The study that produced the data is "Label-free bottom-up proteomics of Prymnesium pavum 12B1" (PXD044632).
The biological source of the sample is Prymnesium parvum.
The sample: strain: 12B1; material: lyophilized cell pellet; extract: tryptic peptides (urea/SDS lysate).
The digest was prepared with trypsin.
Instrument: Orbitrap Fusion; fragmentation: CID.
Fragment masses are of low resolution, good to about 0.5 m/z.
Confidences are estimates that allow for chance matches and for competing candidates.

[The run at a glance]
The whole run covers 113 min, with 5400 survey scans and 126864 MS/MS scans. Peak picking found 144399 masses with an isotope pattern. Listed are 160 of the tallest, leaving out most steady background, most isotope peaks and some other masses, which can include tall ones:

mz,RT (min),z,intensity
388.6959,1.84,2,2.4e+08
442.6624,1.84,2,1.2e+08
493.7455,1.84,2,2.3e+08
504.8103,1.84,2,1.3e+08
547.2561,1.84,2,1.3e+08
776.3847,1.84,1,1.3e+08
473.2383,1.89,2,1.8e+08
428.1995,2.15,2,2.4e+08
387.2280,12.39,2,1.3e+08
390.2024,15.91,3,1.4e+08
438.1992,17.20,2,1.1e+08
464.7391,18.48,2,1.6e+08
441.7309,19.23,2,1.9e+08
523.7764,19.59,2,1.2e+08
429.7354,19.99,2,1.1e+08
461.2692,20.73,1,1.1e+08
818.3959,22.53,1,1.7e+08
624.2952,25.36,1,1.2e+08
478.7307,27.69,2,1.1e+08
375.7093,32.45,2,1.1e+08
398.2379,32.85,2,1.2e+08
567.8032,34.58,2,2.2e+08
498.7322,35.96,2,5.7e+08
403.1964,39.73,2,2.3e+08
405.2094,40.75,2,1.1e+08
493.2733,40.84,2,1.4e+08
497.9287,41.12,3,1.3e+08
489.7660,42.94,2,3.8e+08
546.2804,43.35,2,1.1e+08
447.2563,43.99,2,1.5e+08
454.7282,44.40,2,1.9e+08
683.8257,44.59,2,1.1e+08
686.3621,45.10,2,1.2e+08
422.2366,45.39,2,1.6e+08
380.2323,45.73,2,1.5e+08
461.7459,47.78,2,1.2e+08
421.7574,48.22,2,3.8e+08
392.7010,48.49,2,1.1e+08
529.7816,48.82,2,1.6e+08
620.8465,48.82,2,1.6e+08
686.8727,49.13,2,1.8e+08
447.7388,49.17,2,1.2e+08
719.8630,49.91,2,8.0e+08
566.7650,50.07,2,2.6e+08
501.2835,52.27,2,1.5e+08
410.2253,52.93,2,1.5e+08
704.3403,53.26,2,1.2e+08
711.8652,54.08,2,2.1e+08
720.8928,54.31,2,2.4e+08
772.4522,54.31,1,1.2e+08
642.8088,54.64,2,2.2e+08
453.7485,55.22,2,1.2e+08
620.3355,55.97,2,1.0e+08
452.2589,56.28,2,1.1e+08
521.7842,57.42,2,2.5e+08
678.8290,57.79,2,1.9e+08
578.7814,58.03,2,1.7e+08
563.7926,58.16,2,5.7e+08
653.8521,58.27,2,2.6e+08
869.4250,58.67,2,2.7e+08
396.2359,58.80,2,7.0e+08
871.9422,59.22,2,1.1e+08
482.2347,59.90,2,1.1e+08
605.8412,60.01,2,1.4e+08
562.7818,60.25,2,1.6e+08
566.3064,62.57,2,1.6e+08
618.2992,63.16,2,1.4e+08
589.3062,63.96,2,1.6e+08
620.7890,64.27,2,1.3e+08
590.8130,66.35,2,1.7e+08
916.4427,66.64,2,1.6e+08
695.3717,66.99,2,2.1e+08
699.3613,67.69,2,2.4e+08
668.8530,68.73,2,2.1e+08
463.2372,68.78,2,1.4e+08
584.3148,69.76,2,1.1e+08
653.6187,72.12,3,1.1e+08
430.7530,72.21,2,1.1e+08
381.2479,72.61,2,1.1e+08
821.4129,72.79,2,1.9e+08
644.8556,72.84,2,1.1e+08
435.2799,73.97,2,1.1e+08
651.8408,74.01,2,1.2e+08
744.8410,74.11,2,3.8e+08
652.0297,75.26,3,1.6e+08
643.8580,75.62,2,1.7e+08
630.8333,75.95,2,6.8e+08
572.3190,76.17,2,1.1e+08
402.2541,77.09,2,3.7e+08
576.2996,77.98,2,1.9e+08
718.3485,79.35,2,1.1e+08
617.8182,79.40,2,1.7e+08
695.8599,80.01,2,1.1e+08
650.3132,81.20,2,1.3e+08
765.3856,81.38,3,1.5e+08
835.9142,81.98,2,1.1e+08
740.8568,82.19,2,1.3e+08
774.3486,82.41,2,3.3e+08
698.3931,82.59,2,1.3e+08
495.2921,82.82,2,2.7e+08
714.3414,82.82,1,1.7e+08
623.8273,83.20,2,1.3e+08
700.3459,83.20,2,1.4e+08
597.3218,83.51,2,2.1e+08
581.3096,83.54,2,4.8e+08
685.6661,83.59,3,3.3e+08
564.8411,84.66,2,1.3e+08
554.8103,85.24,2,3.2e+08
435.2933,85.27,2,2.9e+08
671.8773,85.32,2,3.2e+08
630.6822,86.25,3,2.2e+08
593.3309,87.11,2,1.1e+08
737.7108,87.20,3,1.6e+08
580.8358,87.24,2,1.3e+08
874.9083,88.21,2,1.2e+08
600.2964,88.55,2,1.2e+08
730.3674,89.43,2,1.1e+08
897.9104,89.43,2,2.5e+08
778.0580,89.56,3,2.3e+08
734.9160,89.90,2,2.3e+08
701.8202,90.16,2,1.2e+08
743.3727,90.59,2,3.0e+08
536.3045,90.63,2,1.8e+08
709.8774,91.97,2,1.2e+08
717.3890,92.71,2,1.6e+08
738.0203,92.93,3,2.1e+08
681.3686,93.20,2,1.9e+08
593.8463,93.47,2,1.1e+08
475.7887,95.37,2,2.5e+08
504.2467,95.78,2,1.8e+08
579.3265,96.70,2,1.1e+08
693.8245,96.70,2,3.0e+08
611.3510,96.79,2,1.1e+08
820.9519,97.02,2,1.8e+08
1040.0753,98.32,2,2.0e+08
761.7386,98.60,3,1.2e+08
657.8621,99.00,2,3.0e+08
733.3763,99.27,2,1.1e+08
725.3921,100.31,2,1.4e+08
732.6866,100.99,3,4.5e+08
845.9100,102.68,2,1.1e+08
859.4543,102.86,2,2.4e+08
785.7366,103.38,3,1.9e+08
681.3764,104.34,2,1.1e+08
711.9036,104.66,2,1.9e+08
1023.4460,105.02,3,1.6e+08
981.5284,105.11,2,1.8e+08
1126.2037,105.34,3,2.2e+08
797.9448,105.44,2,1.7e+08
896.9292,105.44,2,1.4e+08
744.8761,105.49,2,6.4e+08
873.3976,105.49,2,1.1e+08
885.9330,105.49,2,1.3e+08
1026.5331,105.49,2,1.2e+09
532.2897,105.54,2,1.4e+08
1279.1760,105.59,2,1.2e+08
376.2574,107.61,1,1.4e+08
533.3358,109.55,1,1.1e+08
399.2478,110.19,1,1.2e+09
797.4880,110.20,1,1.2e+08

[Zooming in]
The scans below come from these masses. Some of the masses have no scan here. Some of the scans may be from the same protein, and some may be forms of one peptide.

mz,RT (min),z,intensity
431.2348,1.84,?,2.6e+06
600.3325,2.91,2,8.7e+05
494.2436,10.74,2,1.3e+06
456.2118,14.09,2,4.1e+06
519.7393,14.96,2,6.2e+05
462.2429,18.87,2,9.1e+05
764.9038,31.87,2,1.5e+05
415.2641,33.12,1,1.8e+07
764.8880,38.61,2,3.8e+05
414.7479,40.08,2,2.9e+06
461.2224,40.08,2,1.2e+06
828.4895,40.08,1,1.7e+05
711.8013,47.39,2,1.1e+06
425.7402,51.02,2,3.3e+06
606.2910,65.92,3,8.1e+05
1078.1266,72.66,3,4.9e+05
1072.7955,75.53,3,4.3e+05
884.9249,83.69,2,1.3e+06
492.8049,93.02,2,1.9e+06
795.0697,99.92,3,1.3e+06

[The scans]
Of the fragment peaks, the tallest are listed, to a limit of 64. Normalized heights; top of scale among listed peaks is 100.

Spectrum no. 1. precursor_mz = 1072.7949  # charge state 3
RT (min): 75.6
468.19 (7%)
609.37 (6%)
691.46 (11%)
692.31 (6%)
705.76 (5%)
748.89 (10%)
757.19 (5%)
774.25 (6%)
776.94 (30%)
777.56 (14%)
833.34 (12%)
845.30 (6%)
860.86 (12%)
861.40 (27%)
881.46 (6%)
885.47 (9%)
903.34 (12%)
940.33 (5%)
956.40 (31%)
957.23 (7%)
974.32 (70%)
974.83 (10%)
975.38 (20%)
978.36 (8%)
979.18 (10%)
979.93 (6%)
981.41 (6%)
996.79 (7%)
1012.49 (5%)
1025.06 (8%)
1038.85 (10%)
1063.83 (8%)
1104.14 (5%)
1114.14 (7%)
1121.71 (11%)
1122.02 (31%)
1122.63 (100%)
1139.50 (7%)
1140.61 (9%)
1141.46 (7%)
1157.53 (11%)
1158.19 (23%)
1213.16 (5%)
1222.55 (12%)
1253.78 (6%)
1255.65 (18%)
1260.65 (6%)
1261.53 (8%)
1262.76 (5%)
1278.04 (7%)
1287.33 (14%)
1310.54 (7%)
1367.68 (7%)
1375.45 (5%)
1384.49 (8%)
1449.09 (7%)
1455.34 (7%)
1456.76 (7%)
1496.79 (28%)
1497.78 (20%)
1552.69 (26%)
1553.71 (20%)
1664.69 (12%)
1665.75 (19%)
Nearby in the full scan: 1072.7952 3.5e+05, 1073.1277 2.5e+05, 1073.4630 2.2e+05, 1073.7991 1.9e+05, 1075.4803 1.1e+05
Fragment matches: 468.19 (y4); 940.33 (y8); 1140.61 (y10 +EA); 1255.65 (y11 +D); 1384.49 (y12 +E); 1552.69 (y14 +PA); 776.94 (y14^2); 860.86 (y16^2 +PA); 1025.06 (y19^2 +KAE); 1122.02 (y21^2 +PP); 1157.53 (y22^2 +A); 1222.55 (y23^2 +E); 774.25 (b7); 903.34 (b8 +E); 974.32 (b9 +A); 1367.68 (b13); 1496.79 (b14 +E); 748.89 (b14^2); 1664.69 (b16 +PA); 833.34 (b16^2); 881.46 (b17^2 +P); 1038.85 (b20^2 +AED); 1213.16 (y23-H2O^2); 885.47 (b8-H2O); 956.40 (b9-H2O); 957.23 (b9-H2O 13C); 1141.46 (y10 13C); 1497.78 (b14 13C); 1553.71 (y14 13C)
Shortlist:
1) AGEEEEEEAPPKAEPAPAEDEADELDFSSK (99%)

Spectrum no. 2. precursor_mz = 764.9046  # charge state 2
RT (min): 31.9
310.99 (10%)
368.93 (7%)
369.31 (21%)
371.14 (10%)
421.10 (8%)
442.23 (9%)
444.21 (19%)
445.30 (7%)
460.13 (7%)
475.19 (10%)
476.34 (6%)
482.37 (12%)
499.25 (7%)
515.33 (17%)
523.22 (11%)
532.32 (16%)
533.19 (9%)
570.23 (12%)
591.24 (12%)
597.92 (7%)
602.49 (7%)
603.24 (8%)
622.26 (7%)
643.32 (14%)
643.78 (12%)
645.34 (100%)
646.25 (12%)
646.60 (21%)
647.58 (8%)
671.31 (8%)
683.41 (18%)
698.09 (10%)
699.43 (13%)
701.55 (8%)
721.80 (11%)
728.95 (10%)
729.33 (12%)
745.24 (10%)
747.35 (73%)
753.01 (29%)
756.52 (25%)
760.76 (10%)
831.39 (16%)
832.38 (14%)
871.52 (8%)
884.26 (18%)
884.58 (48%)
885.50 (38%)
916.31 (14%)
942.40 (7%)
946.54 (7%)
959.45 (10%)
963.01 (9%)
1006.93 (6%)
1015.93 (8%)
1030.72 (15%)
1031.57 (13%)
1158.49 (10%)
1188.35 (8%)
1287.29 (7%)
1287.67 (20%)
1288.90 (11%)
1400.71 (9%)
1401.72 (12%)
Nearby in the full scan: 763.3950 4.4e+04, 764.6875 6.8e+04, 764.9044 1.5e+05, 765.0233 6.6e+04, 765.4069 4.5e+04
Fragment matches: 475.19 (y4); 532.32 (y5 +G); 645.34 (y6 +I); 831.39 (y8 +AD); 959.45 (y9 +Q); 1030.72 (y10 +A); 1158.49 (y11 +Q); 1287.67 (y12 +E); 1400.71 (y13 +L); 371.14 (b3 +KLE); 499.25 (b4 +Q); 570.23 (b5 +A); 884.58 (b8 +QAD); 515.33 (y5-NH3); 942.40 (y9-NH3); 482.37 (b4-NH3); 646.25 (y6 13C); 1031.57 (y10 13C)
Shortlist:
1) KLEQAQADIGTAQR (99%)

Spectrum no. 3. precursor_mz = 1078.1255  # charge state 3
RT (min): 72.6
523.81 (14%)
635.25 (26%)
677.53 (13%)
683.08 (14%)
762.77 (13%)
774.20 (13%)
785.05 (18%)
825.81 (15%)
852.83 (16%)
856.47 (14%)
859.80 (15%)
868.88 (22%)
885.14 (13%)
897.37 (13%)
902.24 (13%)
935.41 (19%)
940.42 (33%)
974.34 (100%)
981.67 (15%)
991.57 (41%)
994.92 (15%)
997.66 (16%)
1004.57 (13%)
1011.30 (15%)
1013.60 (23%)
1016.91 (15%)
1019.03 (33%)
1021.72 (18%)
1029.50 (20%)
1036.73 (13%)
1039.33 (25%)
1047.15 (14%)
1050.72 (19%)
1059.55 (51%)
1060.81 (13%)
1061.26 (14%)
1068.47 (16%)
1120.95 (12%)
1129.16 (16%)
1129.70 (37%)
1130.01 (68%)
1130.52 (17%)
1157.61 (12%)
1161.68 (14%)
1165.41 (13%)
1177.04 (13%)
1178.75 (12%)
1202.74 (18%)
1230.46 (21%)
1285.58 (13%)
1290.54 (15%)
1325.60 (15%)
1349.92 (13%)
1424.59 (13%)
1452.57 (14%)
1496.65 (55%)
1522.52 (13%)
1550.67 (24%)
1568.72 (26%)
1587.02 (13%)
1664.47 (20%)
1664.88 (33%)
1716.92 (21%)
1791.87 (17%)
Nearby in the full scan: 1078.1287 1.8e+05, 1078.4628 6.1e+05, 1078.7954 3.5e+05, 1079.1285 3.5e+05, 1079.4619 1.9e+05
Fragment matches: 940.42 (y8); 1568.72 (y14); 785.05 (y14^2); 868.88 (y16^2 +PA); 1130.01 (y21^2); 1165.41 (y22^2 +A); 1230.46 (y23^2 +E); 774.20 (b7); 974.34 (b9 +EA); 1496.65 (b14); 1664.88 (b16 +PA); 1047.15 (b20^2); 1325.60 (b25^2); 1550.67 (y14-H2O); 1285.58 (y24-H2O^2)
Shortlist:
1) AGEEEEEEAPPKAEPAP(ox)AEDEADELDFSSK (35%)
2) other (65%)

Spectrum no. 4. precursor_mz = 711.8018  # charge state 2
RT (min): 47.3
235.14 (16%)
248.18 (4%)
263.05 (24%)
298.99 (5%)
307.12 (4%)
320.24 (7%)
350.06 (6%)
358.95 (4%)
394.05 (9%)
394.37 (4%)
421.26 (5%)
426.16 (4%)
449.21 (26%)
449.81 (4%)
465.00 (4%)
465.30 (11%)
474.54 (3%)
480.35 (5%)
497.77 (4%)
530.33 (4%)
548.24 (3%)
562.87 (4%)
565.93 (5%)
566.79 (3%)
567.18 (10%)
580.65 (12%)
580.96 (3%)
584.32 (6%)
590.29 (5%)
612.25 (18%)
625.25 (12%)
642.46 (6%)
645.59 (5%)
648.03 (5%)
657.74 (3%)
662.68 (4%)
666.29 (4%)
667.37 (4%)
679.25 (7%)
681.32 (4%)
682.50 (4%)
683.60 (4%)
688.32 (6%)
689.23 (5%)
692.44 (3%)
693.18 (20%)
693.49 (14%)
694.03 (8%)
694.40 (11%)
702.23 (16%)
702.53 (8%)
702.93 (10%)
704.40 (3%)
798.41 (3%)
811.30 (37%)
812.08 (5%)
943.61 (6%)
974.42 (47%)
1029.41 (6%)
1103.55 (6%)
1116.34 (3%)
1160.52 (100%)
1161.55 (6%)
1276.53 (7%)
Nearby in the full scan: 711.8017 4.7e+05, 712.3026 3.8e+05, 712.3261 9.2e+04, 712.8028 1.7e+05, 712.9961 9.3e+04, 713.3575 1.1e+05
Fragment matches: 307.12 (y2 +C(cam)K); 394.05 (y3 +S); 465.30 (y4 +A); 625.25 (y5 +C(cam)); 811.30 (y7 +VS); 974.42 (y8 +Y); 1103.55 (y9 +E); 1160.52 (y10 +G); 580.65 (y10^2); 263.05 (b2 +YV); 320.24 (b3 +G); 449.21 (b4 +E); 612.25 (b5 +Y); 798.41 (b7 +VS); 1029.41 (b9 +C(cam)A); 1116.34 (b10 +S); 1276.53 (b11 +C(cam)); 235.14 (a2); 421.26 (a4); 584.32 (a5); 702.93 (prec-H2O^2); 1161.55 (y10 13C)
Shortlist:
1) YVGEYVSC(cam)ASC(cam)K (99%)

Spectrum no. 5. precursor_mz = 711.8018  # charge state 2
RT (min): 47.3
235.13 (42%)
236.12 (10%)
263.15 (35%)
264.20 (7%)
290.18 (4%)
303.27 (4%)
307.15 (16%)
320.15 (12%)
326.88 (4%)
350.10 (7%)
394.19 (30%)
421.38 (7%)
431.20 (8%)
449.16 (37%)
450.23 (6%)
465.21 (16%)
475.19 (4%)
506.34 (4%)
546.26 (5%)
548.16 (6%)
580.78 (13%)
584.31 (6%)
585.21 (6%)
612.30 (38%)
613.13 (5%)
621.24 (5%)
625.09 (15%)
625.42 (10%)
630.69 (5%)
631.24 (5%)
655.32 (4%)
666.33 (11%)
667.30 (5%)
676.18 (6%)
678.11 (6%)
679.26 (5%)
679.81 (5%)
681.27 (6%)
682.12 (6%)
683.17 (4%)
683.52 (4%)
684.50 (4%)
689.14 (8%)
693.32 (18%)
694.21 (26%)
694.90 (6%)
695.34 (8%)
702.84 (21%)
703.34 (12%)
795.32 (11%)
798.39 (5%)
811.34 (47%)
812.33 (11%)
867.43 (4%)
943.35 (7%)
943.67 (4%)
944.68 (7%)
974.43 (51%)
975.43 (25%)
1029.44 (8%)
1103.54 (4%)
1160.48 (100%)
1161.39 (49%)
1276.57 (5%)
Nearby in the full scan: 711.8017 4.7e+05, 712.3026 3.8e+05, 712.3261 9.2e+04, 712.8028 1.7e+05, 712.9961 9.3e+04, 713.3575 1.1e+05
Same precursor as scan 4 and at about the same time. Shared peaks include scan 4's y3, y4, y5, y7, y8, y9, y10 and y10^2.
Fragment matches: 307.15 (y2 +C(cam)K); 394.19 (y3 +S); 465.21 (y4 +A); 625.09 (y5 +C(cam)); 811.34 (y7 +VS); 974.43 (y8 +Y); 1103.54 (y9 +E); 1160.48 (y10 +G); 580.78 (y10^2); 263.15 (b2 +YV); 320.15 (b3 +G); 449.16 (b4 +E); 612.30 (b5 +Y); 798.39 (b7 +VS); 1029.44 (b9 +C(cam)A); 1276.57 (b11 +SC(cam)); 290.18 (y2-NH3); 694.21 (y6-H2O); 431.20 (b4-H2O); 693.32 (b6-H2O); 235.13 (a2); 584.31 (a5); 702.84 (prec-H2O^2); 450.23 (b4 13C); 613.13 (b5 13C); 812.33 (y7 13C); 975.43 (y8 13C); 1161.39 (y10 13C)
Shortlist:
1) YVGEYVSC(cam)ASC(cam)K (99%)

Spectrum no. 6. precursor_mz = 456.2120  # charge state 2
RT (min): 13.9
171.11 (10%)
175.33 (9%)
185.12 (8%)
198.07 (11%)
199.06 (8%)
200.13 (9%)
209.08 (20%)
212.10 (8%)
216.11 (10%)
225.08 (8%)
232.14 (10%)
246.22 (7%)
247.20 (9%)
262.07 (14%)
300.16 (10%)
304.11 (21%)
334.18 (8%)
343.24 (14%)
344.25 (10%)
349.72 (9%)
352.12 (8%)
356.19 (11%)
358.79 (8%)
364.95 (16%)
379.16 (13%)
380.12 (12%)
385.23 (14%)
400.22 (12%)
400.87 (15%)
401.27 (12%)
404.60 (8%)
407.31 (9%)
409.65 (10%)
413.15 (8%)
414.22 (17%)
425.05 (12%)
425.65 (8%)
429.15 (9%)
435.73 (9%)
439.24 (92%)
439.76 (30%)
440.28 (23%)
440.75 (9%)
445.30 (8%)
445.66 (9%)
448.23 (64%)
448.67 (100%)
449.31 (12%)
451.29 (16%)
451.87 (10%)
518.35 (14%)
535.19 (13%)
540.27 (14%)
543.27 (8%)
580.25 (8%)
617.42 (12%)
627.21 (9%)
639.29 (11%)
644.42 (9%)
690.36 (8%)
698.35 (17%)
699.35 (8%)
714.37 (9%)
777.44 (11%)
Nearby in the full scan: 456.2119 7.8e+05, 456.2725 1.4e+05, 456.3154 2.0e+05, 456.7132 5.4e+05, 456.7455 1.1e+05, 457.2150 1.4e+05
Fragment matches: no ion series assigned
Shortlist: unassigned

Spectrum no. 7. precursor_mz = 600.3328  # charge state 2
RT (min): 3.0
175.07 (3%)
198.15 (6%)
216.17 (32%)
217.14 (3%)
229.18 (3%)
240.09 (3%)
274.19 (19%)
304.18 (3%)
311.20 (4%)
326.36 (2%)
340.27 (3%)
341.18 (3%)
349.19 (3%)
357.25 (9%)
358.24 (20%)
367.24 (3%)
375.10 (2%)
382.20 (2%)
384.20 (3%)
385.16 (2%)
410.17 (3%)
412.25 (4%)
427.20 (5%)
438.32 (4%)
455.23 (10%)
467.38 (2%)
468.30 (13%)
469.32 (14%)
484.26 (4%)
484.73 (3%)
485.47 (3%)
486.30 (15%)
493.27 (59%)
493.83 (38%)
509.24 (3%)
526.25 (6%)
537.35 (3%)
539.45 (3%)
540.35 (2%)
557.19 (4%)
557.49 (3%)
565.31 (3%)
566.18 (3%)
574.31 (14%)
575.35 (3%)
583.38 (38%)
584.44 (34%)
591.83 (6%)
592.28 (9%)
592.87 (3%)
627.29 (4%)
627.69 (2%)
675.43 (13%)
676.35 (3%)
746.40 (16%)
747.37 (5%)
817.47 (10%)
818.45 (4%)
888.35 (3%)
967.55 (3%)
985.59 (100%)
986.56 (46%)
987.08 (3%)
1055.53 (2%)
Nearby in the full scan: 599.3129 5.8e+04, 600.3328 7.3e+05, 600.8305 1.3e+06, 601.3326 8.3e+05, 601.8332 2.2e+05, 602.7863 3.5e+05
Fragment matches: no ion series assigned
Shortlist: no reliable match

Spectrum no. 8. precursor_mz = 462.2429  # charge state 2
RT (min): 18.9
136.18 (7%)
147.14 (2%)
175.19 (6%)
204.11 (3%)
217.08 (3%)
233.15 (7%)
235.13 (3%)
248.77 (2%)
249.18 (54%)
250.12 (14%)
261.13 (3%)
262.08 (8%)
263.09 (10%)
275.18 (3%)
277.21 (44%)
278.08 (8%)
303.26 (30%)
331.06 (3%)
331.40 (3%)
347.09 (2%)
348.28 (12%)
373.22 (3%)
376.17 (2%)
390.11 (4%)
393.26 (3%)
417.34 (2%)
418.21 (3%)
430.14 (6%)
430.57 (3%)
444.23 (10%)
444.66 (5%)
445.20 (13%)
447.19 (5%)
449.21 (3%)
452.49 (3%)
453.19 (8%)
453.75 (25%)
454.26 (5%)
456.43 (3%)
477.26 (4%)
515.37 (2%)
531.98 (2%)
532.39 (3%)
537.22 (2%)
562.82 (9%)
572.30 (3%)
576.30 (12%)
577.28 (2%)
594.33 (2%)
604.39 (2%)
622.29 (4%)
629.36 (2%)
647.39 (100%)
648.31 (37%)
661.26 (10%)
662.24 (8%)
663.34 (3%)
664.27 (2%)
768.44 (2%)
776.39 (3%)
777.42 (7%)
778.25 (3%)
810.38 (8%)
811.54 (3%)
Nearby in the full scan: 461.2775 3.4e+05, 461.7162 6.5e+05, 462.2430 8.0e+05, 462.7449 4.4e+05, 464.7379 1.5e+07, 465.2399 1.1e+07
Fragment matches: 147.14 (y1 +K); 275.18 (y2 +Q); 576.30 (y5 +ETA); 647.39 (y6 +A); 810.38 (y7 +Y); 277.21 (b2 +LY); 348.28 (b3 +A); 477.26 (b4 +E); 777.42 (b7 +TAQ); 629.36 (y6-H2O); 249.18 (a2); 453.19 (prec-H2O^2); 136.18 (imm(Y)); 577.28 (y5 13C); 648.31 (y6 13C); 778.25 (b7 13C); 811.54 (y7 13C)
Shortlist:
1) LYAETAQK (99%)

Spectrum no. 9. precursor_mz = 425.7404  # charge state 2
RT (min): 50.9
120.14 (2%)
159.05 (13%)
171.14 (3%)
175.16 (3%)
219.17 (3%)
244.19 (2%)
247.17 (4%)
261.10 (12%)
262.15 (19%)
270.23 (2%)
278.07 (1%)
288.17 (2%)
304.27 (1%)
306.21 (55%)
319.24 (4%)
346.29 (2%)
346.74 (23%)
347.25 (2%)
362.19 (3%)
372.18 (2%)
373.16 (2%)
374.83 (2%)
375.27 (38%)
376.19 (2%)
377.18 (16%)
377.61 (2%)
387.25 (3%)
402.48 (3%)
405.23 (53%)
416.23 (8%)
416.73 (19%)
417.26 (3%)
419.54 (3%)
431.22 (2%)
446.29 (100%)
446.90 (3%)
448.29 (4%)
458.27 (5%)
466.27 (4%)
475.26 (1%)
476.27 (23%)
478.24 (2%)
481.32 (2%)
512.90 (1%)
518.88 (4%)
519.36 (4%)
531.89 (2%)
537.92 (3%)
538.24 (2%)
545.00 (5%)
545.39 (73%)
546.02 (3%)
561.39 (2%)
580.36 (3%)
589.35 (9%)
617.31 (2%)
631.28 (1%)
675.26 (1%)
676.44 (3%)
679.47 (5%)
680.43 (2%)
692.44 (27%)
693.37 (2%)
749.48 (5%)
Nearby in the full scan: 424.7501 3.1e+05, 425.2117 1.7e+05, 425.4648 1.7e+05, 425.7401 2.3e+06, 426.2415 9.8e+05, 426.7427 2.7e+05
Fragment matches: 175.16 (y1 +R); 262.15 (y2 +S); 375.27 (y3 +I); 446.29 (y4 +A); 545.39 (y5 +V); 692.44 (y6 +F); 346.74 (y6^2); 749.48 (y7 +G); 159.05 (b2 +TG); 306.21 (b3 +F); 405.23 (b4 +V); 476.27 (b5 +A); 589.35 (b6 +I); 676.44 (b7 +S); 288.17 (b3-H2O); 387.25 (b4-H2O); 458.27 (b5-H2O); 377.18 (a4); 448.29 (a5); 561.39 (a6); 416.73 (prec-H2O^2); 120.14 (imm(F)); 376.19 (y3 13C); 693.37 (y6 13C)
Shortlist:
1) TGFVAISR (99%)

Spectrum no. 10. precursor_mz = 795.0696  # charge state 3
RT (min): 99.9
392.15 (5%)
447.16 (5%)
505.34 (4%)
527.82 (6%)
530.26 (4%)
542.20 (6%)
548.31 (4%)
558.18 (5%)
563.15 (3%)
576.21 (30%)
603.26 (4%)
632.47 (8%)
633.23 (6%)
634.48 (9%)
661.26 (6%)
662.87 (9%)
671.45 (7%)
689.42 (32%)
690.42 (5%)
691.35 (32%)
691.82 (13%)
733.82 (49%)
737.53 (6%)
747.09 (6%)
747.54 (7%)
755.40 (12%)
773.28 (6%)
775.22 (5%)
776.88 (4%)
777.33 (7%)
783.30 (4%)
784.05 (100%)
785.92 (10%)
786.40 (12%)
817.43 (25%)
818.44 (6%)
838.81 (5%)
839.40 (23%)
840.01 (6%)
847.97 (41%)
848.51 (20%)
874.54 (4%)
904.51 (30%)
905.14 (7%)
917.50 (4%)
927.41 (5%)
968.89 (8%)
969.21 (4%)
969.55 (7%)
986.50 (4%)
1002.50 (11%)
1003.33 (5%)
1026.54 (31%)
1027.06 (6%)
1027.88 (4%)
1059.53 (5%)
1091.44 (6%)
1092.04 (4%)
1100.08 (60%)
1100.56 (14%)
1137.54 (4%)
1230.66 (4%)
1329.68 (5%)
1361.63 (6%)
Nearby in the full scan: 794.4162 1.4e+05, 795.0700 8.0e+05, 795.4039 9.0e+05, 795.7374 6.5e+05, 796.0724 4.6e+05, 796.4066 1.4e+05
Fragment matches: 632.47 (y5); 747.54 (y6 +D); 917.50 (y8 +AV); 527.82 (y9^2 +H); 634.48 (y11^2 +NV); 662.87 (y12^2 +G); 691.35 (y13^2 +G); 755.40 (y14^2 +Q); 784.05 (y15^2 +G); 847.97 (y16^2 +Q); 904.51 (y17^2 +I); 968.89 (y18^2 +E); 1026.54 (y19^2 +D); 1100.08 (y20^2 +F); 447.16 (b4); 576.21 (b5 +E); 689.42 (b6 +I); 817.43 (b7 +Q); 874.54 (b8 +G); 1002.50 (b9 +Q); 1059.53 (b10 +G); 1230.66 (b12 +GN); 1329.68 (b13 +V); 558.18 (b5-H2O); 671.45 (b6-H2O); 733.82 (b14^2 or y20^3); 839.40 (y16-NH3^2 or y16-H2O^2); 690.42 (b6 13C); 818.44 (b7 13C); 1003.33 (b9 13C)
Shortlist:
1) AIFDEIQGQGGNVHAVDQMILK (99%)

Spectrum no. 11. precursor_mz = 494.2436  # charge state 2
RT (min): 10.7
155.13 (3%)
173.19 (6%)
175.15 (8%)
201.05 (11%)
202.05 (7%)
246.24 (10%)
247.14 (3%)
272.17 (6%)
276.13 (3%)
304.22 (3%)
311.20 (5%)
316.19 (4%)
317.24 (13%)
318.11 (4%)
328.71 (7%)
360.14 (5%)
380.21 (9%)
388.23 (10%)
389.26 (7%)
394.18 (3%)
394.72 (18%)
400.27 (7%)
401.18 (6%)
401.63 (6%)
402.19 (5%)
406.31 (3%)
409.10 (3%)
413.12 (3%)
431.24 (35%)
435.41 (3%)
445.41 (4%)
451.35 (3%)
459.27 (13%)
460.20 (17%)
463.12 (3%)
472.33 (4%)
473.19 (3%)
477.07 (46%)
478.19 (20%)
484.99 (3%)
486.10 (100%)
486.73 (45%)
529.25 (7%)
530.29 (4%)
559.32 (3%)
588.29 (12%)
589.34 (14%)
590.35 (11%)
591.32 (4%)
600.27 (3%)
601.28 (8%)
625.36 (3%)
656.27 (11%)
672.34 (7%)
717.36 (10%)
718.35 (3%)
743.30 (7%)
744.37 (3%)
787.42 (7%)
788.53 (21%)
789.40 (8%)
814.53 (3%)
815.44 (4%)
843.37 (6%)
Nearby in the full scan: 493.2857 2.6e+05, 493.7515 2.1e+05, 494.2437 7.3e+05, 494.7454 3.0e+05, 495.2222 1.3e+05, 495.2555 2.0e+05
Fragment matches: 175.15 (y1 +R); 246.24 (y2 +A); 317.24 (y3 +A); 388.23 (y4 +A); 459.27 (y5 +A); 588.29 (y6 +E); 787.42 (y8 +AQ); 201.05 (b2 +AE); 272.17 (b3 +A); 400.27 (b4 +Q); 529.25 (b5 +E); 600.27 (b6 +A); 173.19 (a2); 486.10 (prec-NH3^2)
Shortlist:
1) AEAQEAAAAR (99%)

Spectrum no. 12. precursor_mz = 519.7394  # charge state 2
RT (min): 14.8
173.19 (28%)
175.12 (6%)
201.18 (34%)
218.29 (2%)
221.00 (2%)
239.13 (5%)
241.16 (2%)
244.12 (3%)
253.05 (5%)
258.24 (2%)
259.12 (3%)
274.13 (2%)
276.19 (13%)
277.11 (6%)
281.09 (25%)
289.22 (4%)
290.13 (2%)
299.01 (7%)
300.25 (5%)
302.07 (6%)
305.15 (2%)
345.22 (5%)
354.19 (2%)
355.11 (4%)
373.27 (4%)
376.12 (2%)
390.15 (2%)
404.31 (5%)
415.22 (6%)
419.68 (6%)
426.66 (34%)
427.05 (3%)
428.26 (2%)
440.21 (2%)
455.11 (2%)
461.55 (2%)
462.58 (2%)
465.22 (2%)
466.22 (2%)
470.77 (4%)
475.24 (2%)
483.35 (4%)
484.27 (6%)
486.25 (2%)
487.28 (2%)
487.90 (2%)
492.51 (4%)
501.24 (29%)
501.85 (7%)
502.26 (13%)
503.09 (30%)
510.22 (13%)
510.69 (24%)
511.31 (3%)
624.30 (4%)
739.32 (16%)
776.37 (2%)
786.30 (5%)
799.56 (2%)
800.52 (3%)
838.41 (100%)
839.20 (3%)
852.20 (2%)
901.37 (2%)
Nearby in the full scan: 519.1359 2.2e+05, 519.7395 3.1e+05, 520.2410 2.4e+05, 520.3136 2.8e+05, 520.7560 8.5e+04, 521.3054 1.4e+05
Fragment matches: 276.19 (y2 +EK); 624.30 (y5 +SC(cam)T); 739.32 (y6 +D); 838.41 (y7 +V); 419.68 (y7^2); 201.18 (b2 +TV); 300.25 (b3 +V); 415.22 (b4 +D); 258.24 (y2-H2O); 259.12 (y2-NH3); 484.27 (b5-H2O); 173.19 (a2); 510.69 (prec-H2O^2)
Shortlist:
1) TVVDSC(cam)TEK (98%)

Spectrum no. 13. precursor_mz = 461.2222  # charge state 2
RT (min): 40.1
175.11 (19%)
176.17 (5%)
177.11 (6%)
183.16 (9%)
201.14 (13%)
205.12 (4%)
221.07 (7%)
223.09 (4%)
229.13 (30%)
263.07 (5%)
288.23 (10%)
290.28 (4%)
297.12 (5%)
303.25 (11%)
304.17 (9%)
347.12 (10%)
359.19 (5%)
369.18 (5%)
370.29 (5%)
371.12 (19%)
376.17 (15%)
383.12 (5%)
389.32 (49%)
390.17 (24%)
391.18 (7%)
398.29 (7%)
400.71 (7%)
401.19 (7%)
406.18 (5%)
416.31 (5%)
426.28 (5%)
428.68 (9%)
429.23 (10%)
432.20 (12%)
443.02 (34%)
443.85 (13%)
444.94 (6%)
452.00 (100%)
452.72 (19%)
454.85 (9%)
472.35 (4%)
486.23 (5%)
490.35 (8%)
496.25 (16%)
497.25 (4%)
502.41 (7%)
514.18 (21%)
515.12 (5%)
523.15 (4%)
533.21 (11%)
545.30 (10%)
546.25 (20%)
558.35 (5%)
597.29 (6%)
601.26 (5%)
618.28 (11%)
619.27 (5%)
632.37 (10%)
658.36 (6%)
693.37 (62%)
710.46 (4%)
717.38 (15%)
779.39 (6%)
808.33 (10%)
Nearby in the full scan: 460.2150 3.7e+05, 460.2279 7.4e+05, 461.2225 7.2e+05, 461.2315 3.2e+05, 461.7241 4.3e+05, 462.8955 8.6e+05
Fragment matches: 175.11 (y1 +R); 303.25 (y2 +Q); 432.20 (y3 +E); 546.25 (y4 +N); 693.37 (y5 +F); 347.12 (y5^2); 808.33 (y6 +D); 229.13 (b2 +LD); 376.17 (b3 +F); 490.35 (b4 +N); 619.27 (b5 +E); 601.26 (b5-H2O); 201.14 (a2); 452.00 (prec-H2O^2)
Shortlist:
1) LDFNEQR (99%)

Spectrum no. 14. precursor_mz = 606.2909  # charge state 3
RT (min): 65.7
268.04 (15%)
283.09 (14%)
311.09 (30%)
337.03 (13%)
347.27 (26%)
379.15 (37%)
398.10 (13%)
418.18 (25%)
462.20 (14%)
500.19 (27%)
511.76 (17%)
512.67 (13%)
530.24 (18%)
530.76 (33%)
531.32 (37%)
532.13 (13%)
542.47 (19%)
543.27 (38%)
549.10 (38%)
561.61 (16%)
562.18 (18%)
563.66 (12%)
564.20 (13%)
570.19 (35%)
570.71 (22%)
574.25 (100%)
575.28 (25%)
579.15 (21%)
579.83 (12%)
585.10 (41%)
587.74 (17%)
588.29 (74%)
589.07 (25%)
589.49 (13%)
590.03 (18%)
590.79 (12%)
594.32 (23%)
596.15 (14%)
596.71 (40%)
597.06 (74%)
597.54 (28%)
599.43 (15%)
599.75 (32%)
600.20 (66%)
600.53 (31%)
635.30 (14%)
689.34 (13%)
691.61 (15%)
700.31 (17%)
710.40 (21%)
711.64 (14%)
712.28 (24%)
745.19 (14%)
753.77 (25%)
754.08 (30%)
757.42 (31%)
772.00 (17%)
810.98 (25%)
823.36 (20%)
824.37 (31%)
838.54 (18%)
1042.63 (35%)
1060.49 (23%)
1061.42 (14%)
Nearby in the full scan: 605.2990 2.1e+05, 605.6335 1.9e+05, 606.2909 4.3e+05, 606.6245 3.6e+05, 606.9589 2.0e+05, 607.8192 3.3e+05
Fragment matches: 347.27 (y3 +GDR); 418.18 (y4 +A); 531.32 (y5 +L); 757.42 (y7 +PE); 710.40 (y13^2); 754.08 (y14^2 +S); 311.09 (b2 +M(ox)Y); 398.10 (b3 +S); 1060.49 (b9); 530.76 (b9^2); 700.31 (b12^2 +PEL); 283.09 (a2); 532.13 (y5 13C); 1061.42 (b9 13C)
Shortlist:
1) M(ox)YSLLHANNPELAGDR (99%)

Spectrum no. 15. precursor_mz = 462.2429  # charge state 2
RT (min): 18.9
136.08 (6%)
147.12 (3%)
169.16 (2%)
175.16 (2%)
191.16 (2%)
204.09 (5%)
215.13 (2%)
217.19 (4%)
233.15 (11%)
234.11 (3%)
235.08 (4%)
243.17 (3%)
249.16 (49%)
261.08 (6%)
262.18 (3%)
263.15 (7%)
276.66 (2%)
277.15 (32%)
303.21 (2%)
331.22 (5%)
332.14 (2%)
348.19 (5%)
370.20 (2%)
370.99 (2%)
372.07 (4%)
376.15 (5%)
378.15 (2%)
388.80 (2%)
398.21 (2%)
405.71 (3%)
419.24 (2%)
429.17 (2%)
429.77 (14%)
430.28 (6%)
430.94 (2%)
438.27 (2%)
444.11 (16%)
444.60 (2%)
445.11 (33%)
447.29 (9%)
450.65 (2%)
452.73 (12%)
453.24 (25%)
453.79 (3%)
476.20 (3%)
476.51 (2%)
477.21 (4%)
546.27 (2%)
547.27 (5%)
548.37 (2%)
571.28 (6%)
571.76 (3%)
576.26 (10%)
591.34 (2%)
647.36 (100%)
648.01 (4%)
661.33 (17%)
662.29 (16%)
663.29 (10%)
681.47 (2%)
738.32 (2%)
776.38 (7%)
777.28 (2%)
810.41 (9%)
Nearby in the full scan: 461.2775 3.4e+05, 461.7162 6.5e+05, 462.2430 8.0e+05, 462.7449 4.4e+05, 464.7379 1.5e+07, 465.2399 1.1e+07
Same precursor as scan 8 and at about the same time. Shared peaks include that scan's b2, b3, b4, y1, y5, y6 and y7.
Fragment matches: 147.12 (y1 +K); 447.29 (y4 +TAQ); 576.26 (y5 +E); 647.36 (y6 +A); 810.41 (y7 +Y); 405.71 (y7^2); 277.15 (b2 +LY); 348.19 (b3 +A); 477.21 (b4 +E); 430.28 (y4-NH3); 249.16 (a2); 453.24 (prec-H2O^2); 136.08 (imm(Y))
Shortlist:
1) LYAETAQK (95%)

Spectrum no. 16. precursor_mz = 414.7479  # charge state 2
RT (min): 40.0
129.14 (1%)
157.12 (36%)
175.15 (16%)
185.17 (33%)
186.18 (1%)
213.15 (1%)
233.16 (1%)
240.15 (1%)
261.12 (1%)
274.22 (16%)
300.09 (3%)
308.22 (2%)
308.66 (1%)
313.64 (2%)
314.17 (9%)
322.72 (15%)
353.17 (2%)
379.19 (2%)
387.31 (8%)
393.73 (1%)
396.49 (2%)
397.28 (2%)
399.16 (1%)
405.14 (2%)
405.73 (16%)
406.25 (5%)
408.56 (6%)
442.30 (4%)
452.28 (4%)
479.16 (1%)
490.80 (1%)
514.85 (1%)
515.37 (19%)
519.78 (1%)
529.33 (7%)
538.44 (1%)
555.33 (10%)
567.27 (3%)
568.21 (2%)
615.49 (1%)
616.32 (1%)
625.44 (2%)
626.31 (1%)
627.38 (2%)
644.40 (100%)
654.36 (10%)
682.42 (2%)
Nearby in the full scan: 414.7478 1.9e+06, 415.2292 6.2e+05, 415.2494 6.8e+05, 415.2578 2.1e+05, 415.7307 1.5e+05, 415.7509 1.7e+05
Fragment matches: 175.15 (y1 +R); 274.22 (y2 +V); 387.31 (y3 +I); 515.37 (y4 +Q); 644.40 (y5 +E); 322.72 (y5^2); 379.19 (y6^2 +I); 185.17 (b2 +AI); 314.17 (b3 +E); 442.30 (b4 +Q); 555.33 (b5 +I); 654.36 (b6 +V); 157.12 (a2); 405.73 (prec-H2O^2)
Shortlist:
1) AIEQIVR (90%)

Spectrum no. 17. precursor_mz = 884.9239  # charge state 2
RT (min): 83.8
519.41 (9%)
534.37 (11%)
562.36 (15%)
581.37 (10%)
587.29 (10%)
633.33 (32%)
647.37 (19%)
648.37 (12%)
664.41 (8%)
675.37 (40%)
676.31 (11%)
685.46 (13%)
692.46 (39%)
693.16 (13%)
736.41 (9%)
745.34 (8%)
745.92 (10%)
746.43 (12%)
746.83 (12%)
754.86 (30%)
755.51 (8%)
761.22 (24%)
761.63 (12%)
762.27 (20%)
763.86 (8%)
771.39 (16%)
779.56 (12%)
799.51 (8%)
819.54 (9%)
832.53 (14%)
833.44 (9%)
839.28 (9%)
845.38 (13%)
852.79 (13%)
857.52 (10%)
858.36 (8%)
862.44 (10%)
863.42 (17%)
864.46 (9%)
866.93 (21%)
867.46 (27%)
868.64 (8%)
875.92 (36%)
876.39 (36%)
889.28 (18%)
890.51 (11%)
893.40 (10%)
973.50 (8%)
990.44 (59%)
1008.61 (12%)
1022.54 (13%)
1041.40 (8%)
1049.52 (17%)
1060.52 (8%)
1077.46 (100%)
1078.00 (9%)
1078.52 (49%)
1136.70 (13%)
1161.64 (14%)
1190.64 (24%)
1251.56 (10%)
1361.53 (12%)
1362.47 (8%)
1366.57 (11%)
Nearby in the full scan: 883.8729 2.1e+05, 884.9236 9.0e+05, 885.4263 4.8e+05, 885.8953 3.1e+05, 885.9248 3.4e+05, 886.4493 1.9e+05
Fragment matches: 633.33 (y5); 761.22 (y6 +Q); 832.53 (y7 +A); 889.28 (y8 +G); 990.44 (y9 +T); 1077.46 (y10 +S); 1190.64 (y11 +I); 1361.53 (y13 +GN); 754.86 (y14^2 +F); 692.46 (b6); 779.56 (b7 +S); 1008.61 (b10 +TGA); 1136.70 (b11 +Q); 1251.56 (b12 +D); 1366.57 (b13 +D); 973.50 (y9-NH3); 1060.52 (y10-NH3); 562.36 (b5-NH3); 675.37 (b6-NH3); 862.44 (b8-H2O); 863.42 (b8-NH3); 664.41 (a6); 875.92 (prec-H2O^2); 676.31 (b6-NH3 13C); 833.44 (y7 13C); 864.46 (b8-NH3 13C); 1362.47 (y13 13C)
Shortlist:
1) LFFGNISTGAQDDQQK (99%)

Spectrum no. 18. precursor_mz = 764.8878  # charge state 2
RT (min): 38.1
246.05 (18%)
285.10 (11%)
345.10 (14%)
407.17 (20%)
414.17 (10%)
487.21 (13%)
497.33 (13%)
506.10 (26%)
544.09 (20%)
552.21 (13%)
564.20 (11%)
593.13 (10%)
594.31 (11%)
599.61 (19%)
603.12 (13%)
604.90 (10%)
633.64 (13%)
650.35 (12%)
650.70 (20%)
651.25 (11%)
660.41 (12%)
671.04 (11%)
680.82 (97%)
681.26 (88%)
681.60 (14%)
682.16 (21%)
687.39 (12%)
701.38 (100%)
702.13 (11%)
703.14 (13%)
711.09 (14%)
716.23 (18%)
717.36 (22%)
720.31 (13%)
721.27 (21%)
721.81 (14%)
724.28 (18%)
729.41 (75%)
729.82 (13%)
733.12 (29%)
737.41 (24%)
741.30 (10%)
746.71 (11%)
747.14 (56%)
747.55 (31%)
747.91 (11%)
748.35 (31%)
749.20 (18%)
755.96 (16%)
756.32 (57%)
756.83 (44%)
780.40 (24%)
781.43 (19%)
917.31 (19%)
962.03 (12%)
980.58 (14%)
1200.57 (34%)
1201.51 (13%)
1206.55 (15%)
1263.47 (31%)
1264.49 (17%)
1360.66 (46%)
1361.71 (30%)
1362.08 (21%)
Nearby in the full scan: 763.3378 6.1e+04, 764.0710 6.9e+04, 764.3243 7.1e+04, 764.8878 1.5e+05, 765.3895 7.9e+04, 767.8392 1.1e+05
Fragment matches: 246.05 (y2 +AR); 414.17 (y4 +PA); 780.40 (y8); 980.58 (y10 +EA); 1263.47 (y13 +PAD); 1360.66 (y14 +P); 680.82 (y14^2); 729.41 (y15^2 +P); 917.31 (b10); 497.33 (y5-H2O); 594.31 (y6-H2O); 345.10 (b4-H2O); 660.41 (b7-H2O); 650.35 (a7); 756.32 (prec-H2O^2); 756.83 (prec-NH3^2); 1264.49 (y13 13C); 1361.71 (y14 13C)
Shortlist:
1) APPPADEAPAPTPAAR (99%)

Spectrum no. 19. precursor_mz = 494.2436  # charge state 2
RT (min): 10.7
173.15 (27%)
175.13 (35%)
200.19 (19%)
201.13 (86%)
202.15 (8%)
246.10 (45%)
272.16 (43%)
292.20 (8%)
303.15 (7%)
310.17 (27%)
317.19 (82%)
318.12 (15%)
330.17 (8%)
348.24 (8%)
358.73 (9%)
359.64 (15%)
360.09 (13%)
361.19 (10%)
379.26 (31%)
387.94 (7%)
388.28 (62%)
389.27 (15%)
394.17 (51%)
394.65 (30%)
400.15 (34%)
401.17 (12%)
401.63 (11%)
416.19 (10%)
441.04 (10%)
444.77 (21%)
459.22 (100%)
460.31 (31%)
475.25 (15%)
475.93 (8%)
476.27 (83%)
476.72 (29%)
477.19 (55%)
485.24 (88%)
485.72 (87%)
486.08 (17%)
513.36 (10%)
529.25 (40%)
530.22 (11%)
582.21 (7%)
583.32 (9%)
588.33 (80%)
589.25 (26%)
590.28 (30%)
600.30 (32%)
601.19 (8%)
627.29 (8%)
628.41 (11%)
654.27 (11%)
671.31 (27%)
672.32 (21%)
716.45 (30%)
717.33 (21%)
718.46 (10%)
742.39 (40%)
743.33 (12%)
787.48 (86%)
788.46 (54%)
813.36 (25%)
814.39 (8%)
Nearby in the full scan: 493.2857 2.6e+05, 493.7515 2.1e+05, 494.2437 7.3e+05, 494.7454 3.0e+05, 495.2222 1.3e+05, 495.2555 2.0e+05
The same precursor as scan 11 and at about the same time. The peaks in common include that scan's b6, y1, y2, y3, y4, y5, y6 and y8.
Fragment matches: 175.13 (y1 +R); 246.10 (y2 +A); 317.19 (y3 +A); 388.28 (y4 +A); 459.22 (y5 +A); 588.33 (y6 +E); 716.45 (y7 +Q); 358.73 (y7^2); 787.48 (y8 +A); 394.17 (y8^2); 201.13 (b2 +AE); 272.16 (b3 +A); 400.15 (b4 +Q); 529.25 (b5 +E); 600.30 (b6 +A); 671.31 (b7 +A); 742.39 (b8 +A); 813.36 (b9 +A); 582.21 (b6-H2O); 583.32 (b6-NH3); 654.27 (b7-NH3); 173.15 (a2); 485.24 (prec-H2O^2); 389.27 (y4 13C); 401.17 (b4 13C); 460.31 (y5 13C); 530.22 (b5 13C); 589.25 (y6 13C); 601.19 (b6 13C); 743.33 (b8 13C); 788.46 (y8 13C); 814.39 (b9 13C)
Shortlist:
1) AEAQEAAAAR (99%)

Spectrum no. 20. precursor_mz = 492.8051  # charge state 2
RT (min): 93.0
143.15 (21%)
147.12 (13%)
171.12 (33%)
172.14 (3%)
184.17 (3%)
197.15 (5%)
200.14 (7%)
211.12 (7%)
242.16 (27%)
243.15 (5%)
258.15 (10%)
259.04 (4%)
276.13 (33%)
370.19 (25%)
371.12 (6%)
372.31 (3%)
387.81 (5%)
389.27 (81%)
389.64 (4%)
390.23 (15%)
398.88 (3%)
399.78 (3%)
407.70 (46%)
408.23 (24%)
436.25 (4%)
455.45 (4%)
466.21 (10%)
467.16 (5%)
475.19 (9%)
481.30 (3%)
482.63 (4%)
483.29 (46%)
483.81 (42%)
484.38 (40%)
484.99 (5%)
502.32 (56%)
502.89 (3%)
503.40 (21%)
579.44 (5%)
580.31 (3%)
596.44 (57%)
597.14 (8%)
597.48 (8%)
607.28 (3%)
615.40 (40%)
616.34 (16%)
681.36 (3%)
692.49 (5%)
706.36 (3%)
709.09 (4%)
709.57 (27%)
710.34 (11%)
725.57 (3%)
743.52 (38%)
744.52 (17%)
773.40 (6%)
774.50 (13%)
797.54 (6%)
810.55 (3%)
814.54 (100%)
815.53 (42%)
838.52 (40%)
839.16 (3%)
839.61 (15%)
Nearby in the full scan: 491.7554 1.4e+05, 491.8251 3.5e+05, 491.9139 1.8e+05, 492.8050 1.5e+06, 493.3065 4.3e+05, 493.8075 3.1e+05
Fragment matches: 147.12 (y1 +K); 276.13 (y2 +E); 389.27 (y3 +L); 502.32 (y4 +L); 615.40 (y5 +L); 743.52 (y6 +Q); 814.54 (y7 +A); 407.70 (y7^2); 171.12 (b2 +GL); 242.16 (b3 +A); 370.19 (b4 +Q); 483.29 (b5 +L); 596.44 (b6 +L); 709.57 (b7 +L); 838.52 (b8 +E); 258.15 (y2-H2O); 797.54 (y7-NH3); 466.21 (b5-NH3); 579.44 (b6-NH3); 692.49 (b7-NH3); 143.15 (a2); 810.55 (a8); 483.81 (prec-H2O^2); 371.12 (b4 13C); 616.34 (y5 13C); 744.52 (y6 13C); 815.53 (y7 13C)
Shortlist:
1) GLAQLLLEK (99%)

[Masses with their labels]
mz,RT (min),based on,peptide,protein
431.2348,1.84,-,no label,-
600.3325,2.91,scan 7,no label,-
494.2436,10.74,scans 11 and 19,AEAQEAAAAR,Uncharacterized protein (A0AB34J8S8)
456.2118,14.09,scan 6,no label,-
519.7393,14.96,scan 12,TVVDSC(cam)TEK,BolA-like protein (A0AB34JYD5)
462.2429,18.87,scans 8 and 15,LYAETAQK,Uncharacterized protein (A0AB34J8S8)
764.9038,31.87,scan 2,KLEQAQADIGTAQR,AAA+ ATPase domain-containing protein (A0AB34ITP7)
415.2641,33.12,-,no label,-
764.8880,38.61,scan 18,APPPADEAPAPTPAAR,Uncharacterized protein (A0AB34J8S8)
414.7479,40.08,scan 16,AIEQIVR,Translation initiation factor IF2/IF5 domain-containing protein (A0AB34J7V1)
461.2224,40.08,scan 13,LDFNEQR,Uncharacterized protein (A0AB34J8S8)
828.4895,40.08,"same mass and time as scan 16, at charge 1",AIEQIVR,Translation initiation factor IF2/IF5 domain-containing protein (A0AB34J7V1)
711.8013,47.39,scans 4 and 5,YVGEYVSC(cam)ASC(cam)K,Translation initiation factor IF2/IF5 domain-containing protein (A0AB34J7V1)
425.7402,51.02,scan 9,TGFVAISR,Translation initiation factor IF2/IF5 domain-containing protein (A0AB34J7V1)
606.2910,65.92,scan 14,M(ox)YSLLHANNPELAGDR,Translation initiation factor IF2/IF5 domain-containing protein (A0AB34J7V1)
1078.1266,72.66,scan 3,AGEEEEEEAPPKAEPAP(ox)AEDEADELDFSSK (only a guess),"Translation initiation factor IF2/IF5 domain-containing protein (A0AB34J7V1), if the peptide is right"
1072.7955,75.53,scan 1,AGEEEEEEAPPKAEPAPAEDEADELDFSSK,Translation initiation factor IF2/IF5 domain-containing protein (A0AB34J7V1)
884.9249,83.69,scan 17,LFFGNISTGAQDDQQK,AAA+ ATPase domain-containing protein (A0AB34ITP7)
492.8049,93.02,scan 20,GLAQLLLEK,AAA+ ATPase domain-containing protein (A0AB34ITP7)
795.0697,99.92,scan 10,AIFDEIQGQGGNVHAVDQMILK,BolA-like protein (A0AB34JYD5)

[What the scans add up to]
- Scans 1, 4, 5, 9, 14 and 16: 5 peptides of Translation initiation factor IF2/IF5 domain-containing protein (AB1Y20_003655, A0AB34J7V1). These scans cover residues 54-83, 214-229, 296-302, 304-315 and 346-353 of its 362 residues. Scan 3 may belong here too.
- Scans 2, 17 and 20: 3 peptides of AAA+ ATPase domain-containing protein (AB1Y20_008392, A0AB34ITP7). These scans cover residues 199-212, 614-629 and 701-709 of its 763 residues.
- Scans 8, 11, 13, 15, 18 and 19: 4 peptides of Uncharacterized protein (AB1Y20_002374, A0AB34J8S8). These scans cover residues 142-149, 164-170, 260-269 and 520-535 of its 594 residues.
- Scans 10 and 12: 2 peptides of BolA-like protein (AB1Y20_020779, A0AB34JYD5). These scans cover residues 39-47 and 95-116 of its 124 residues.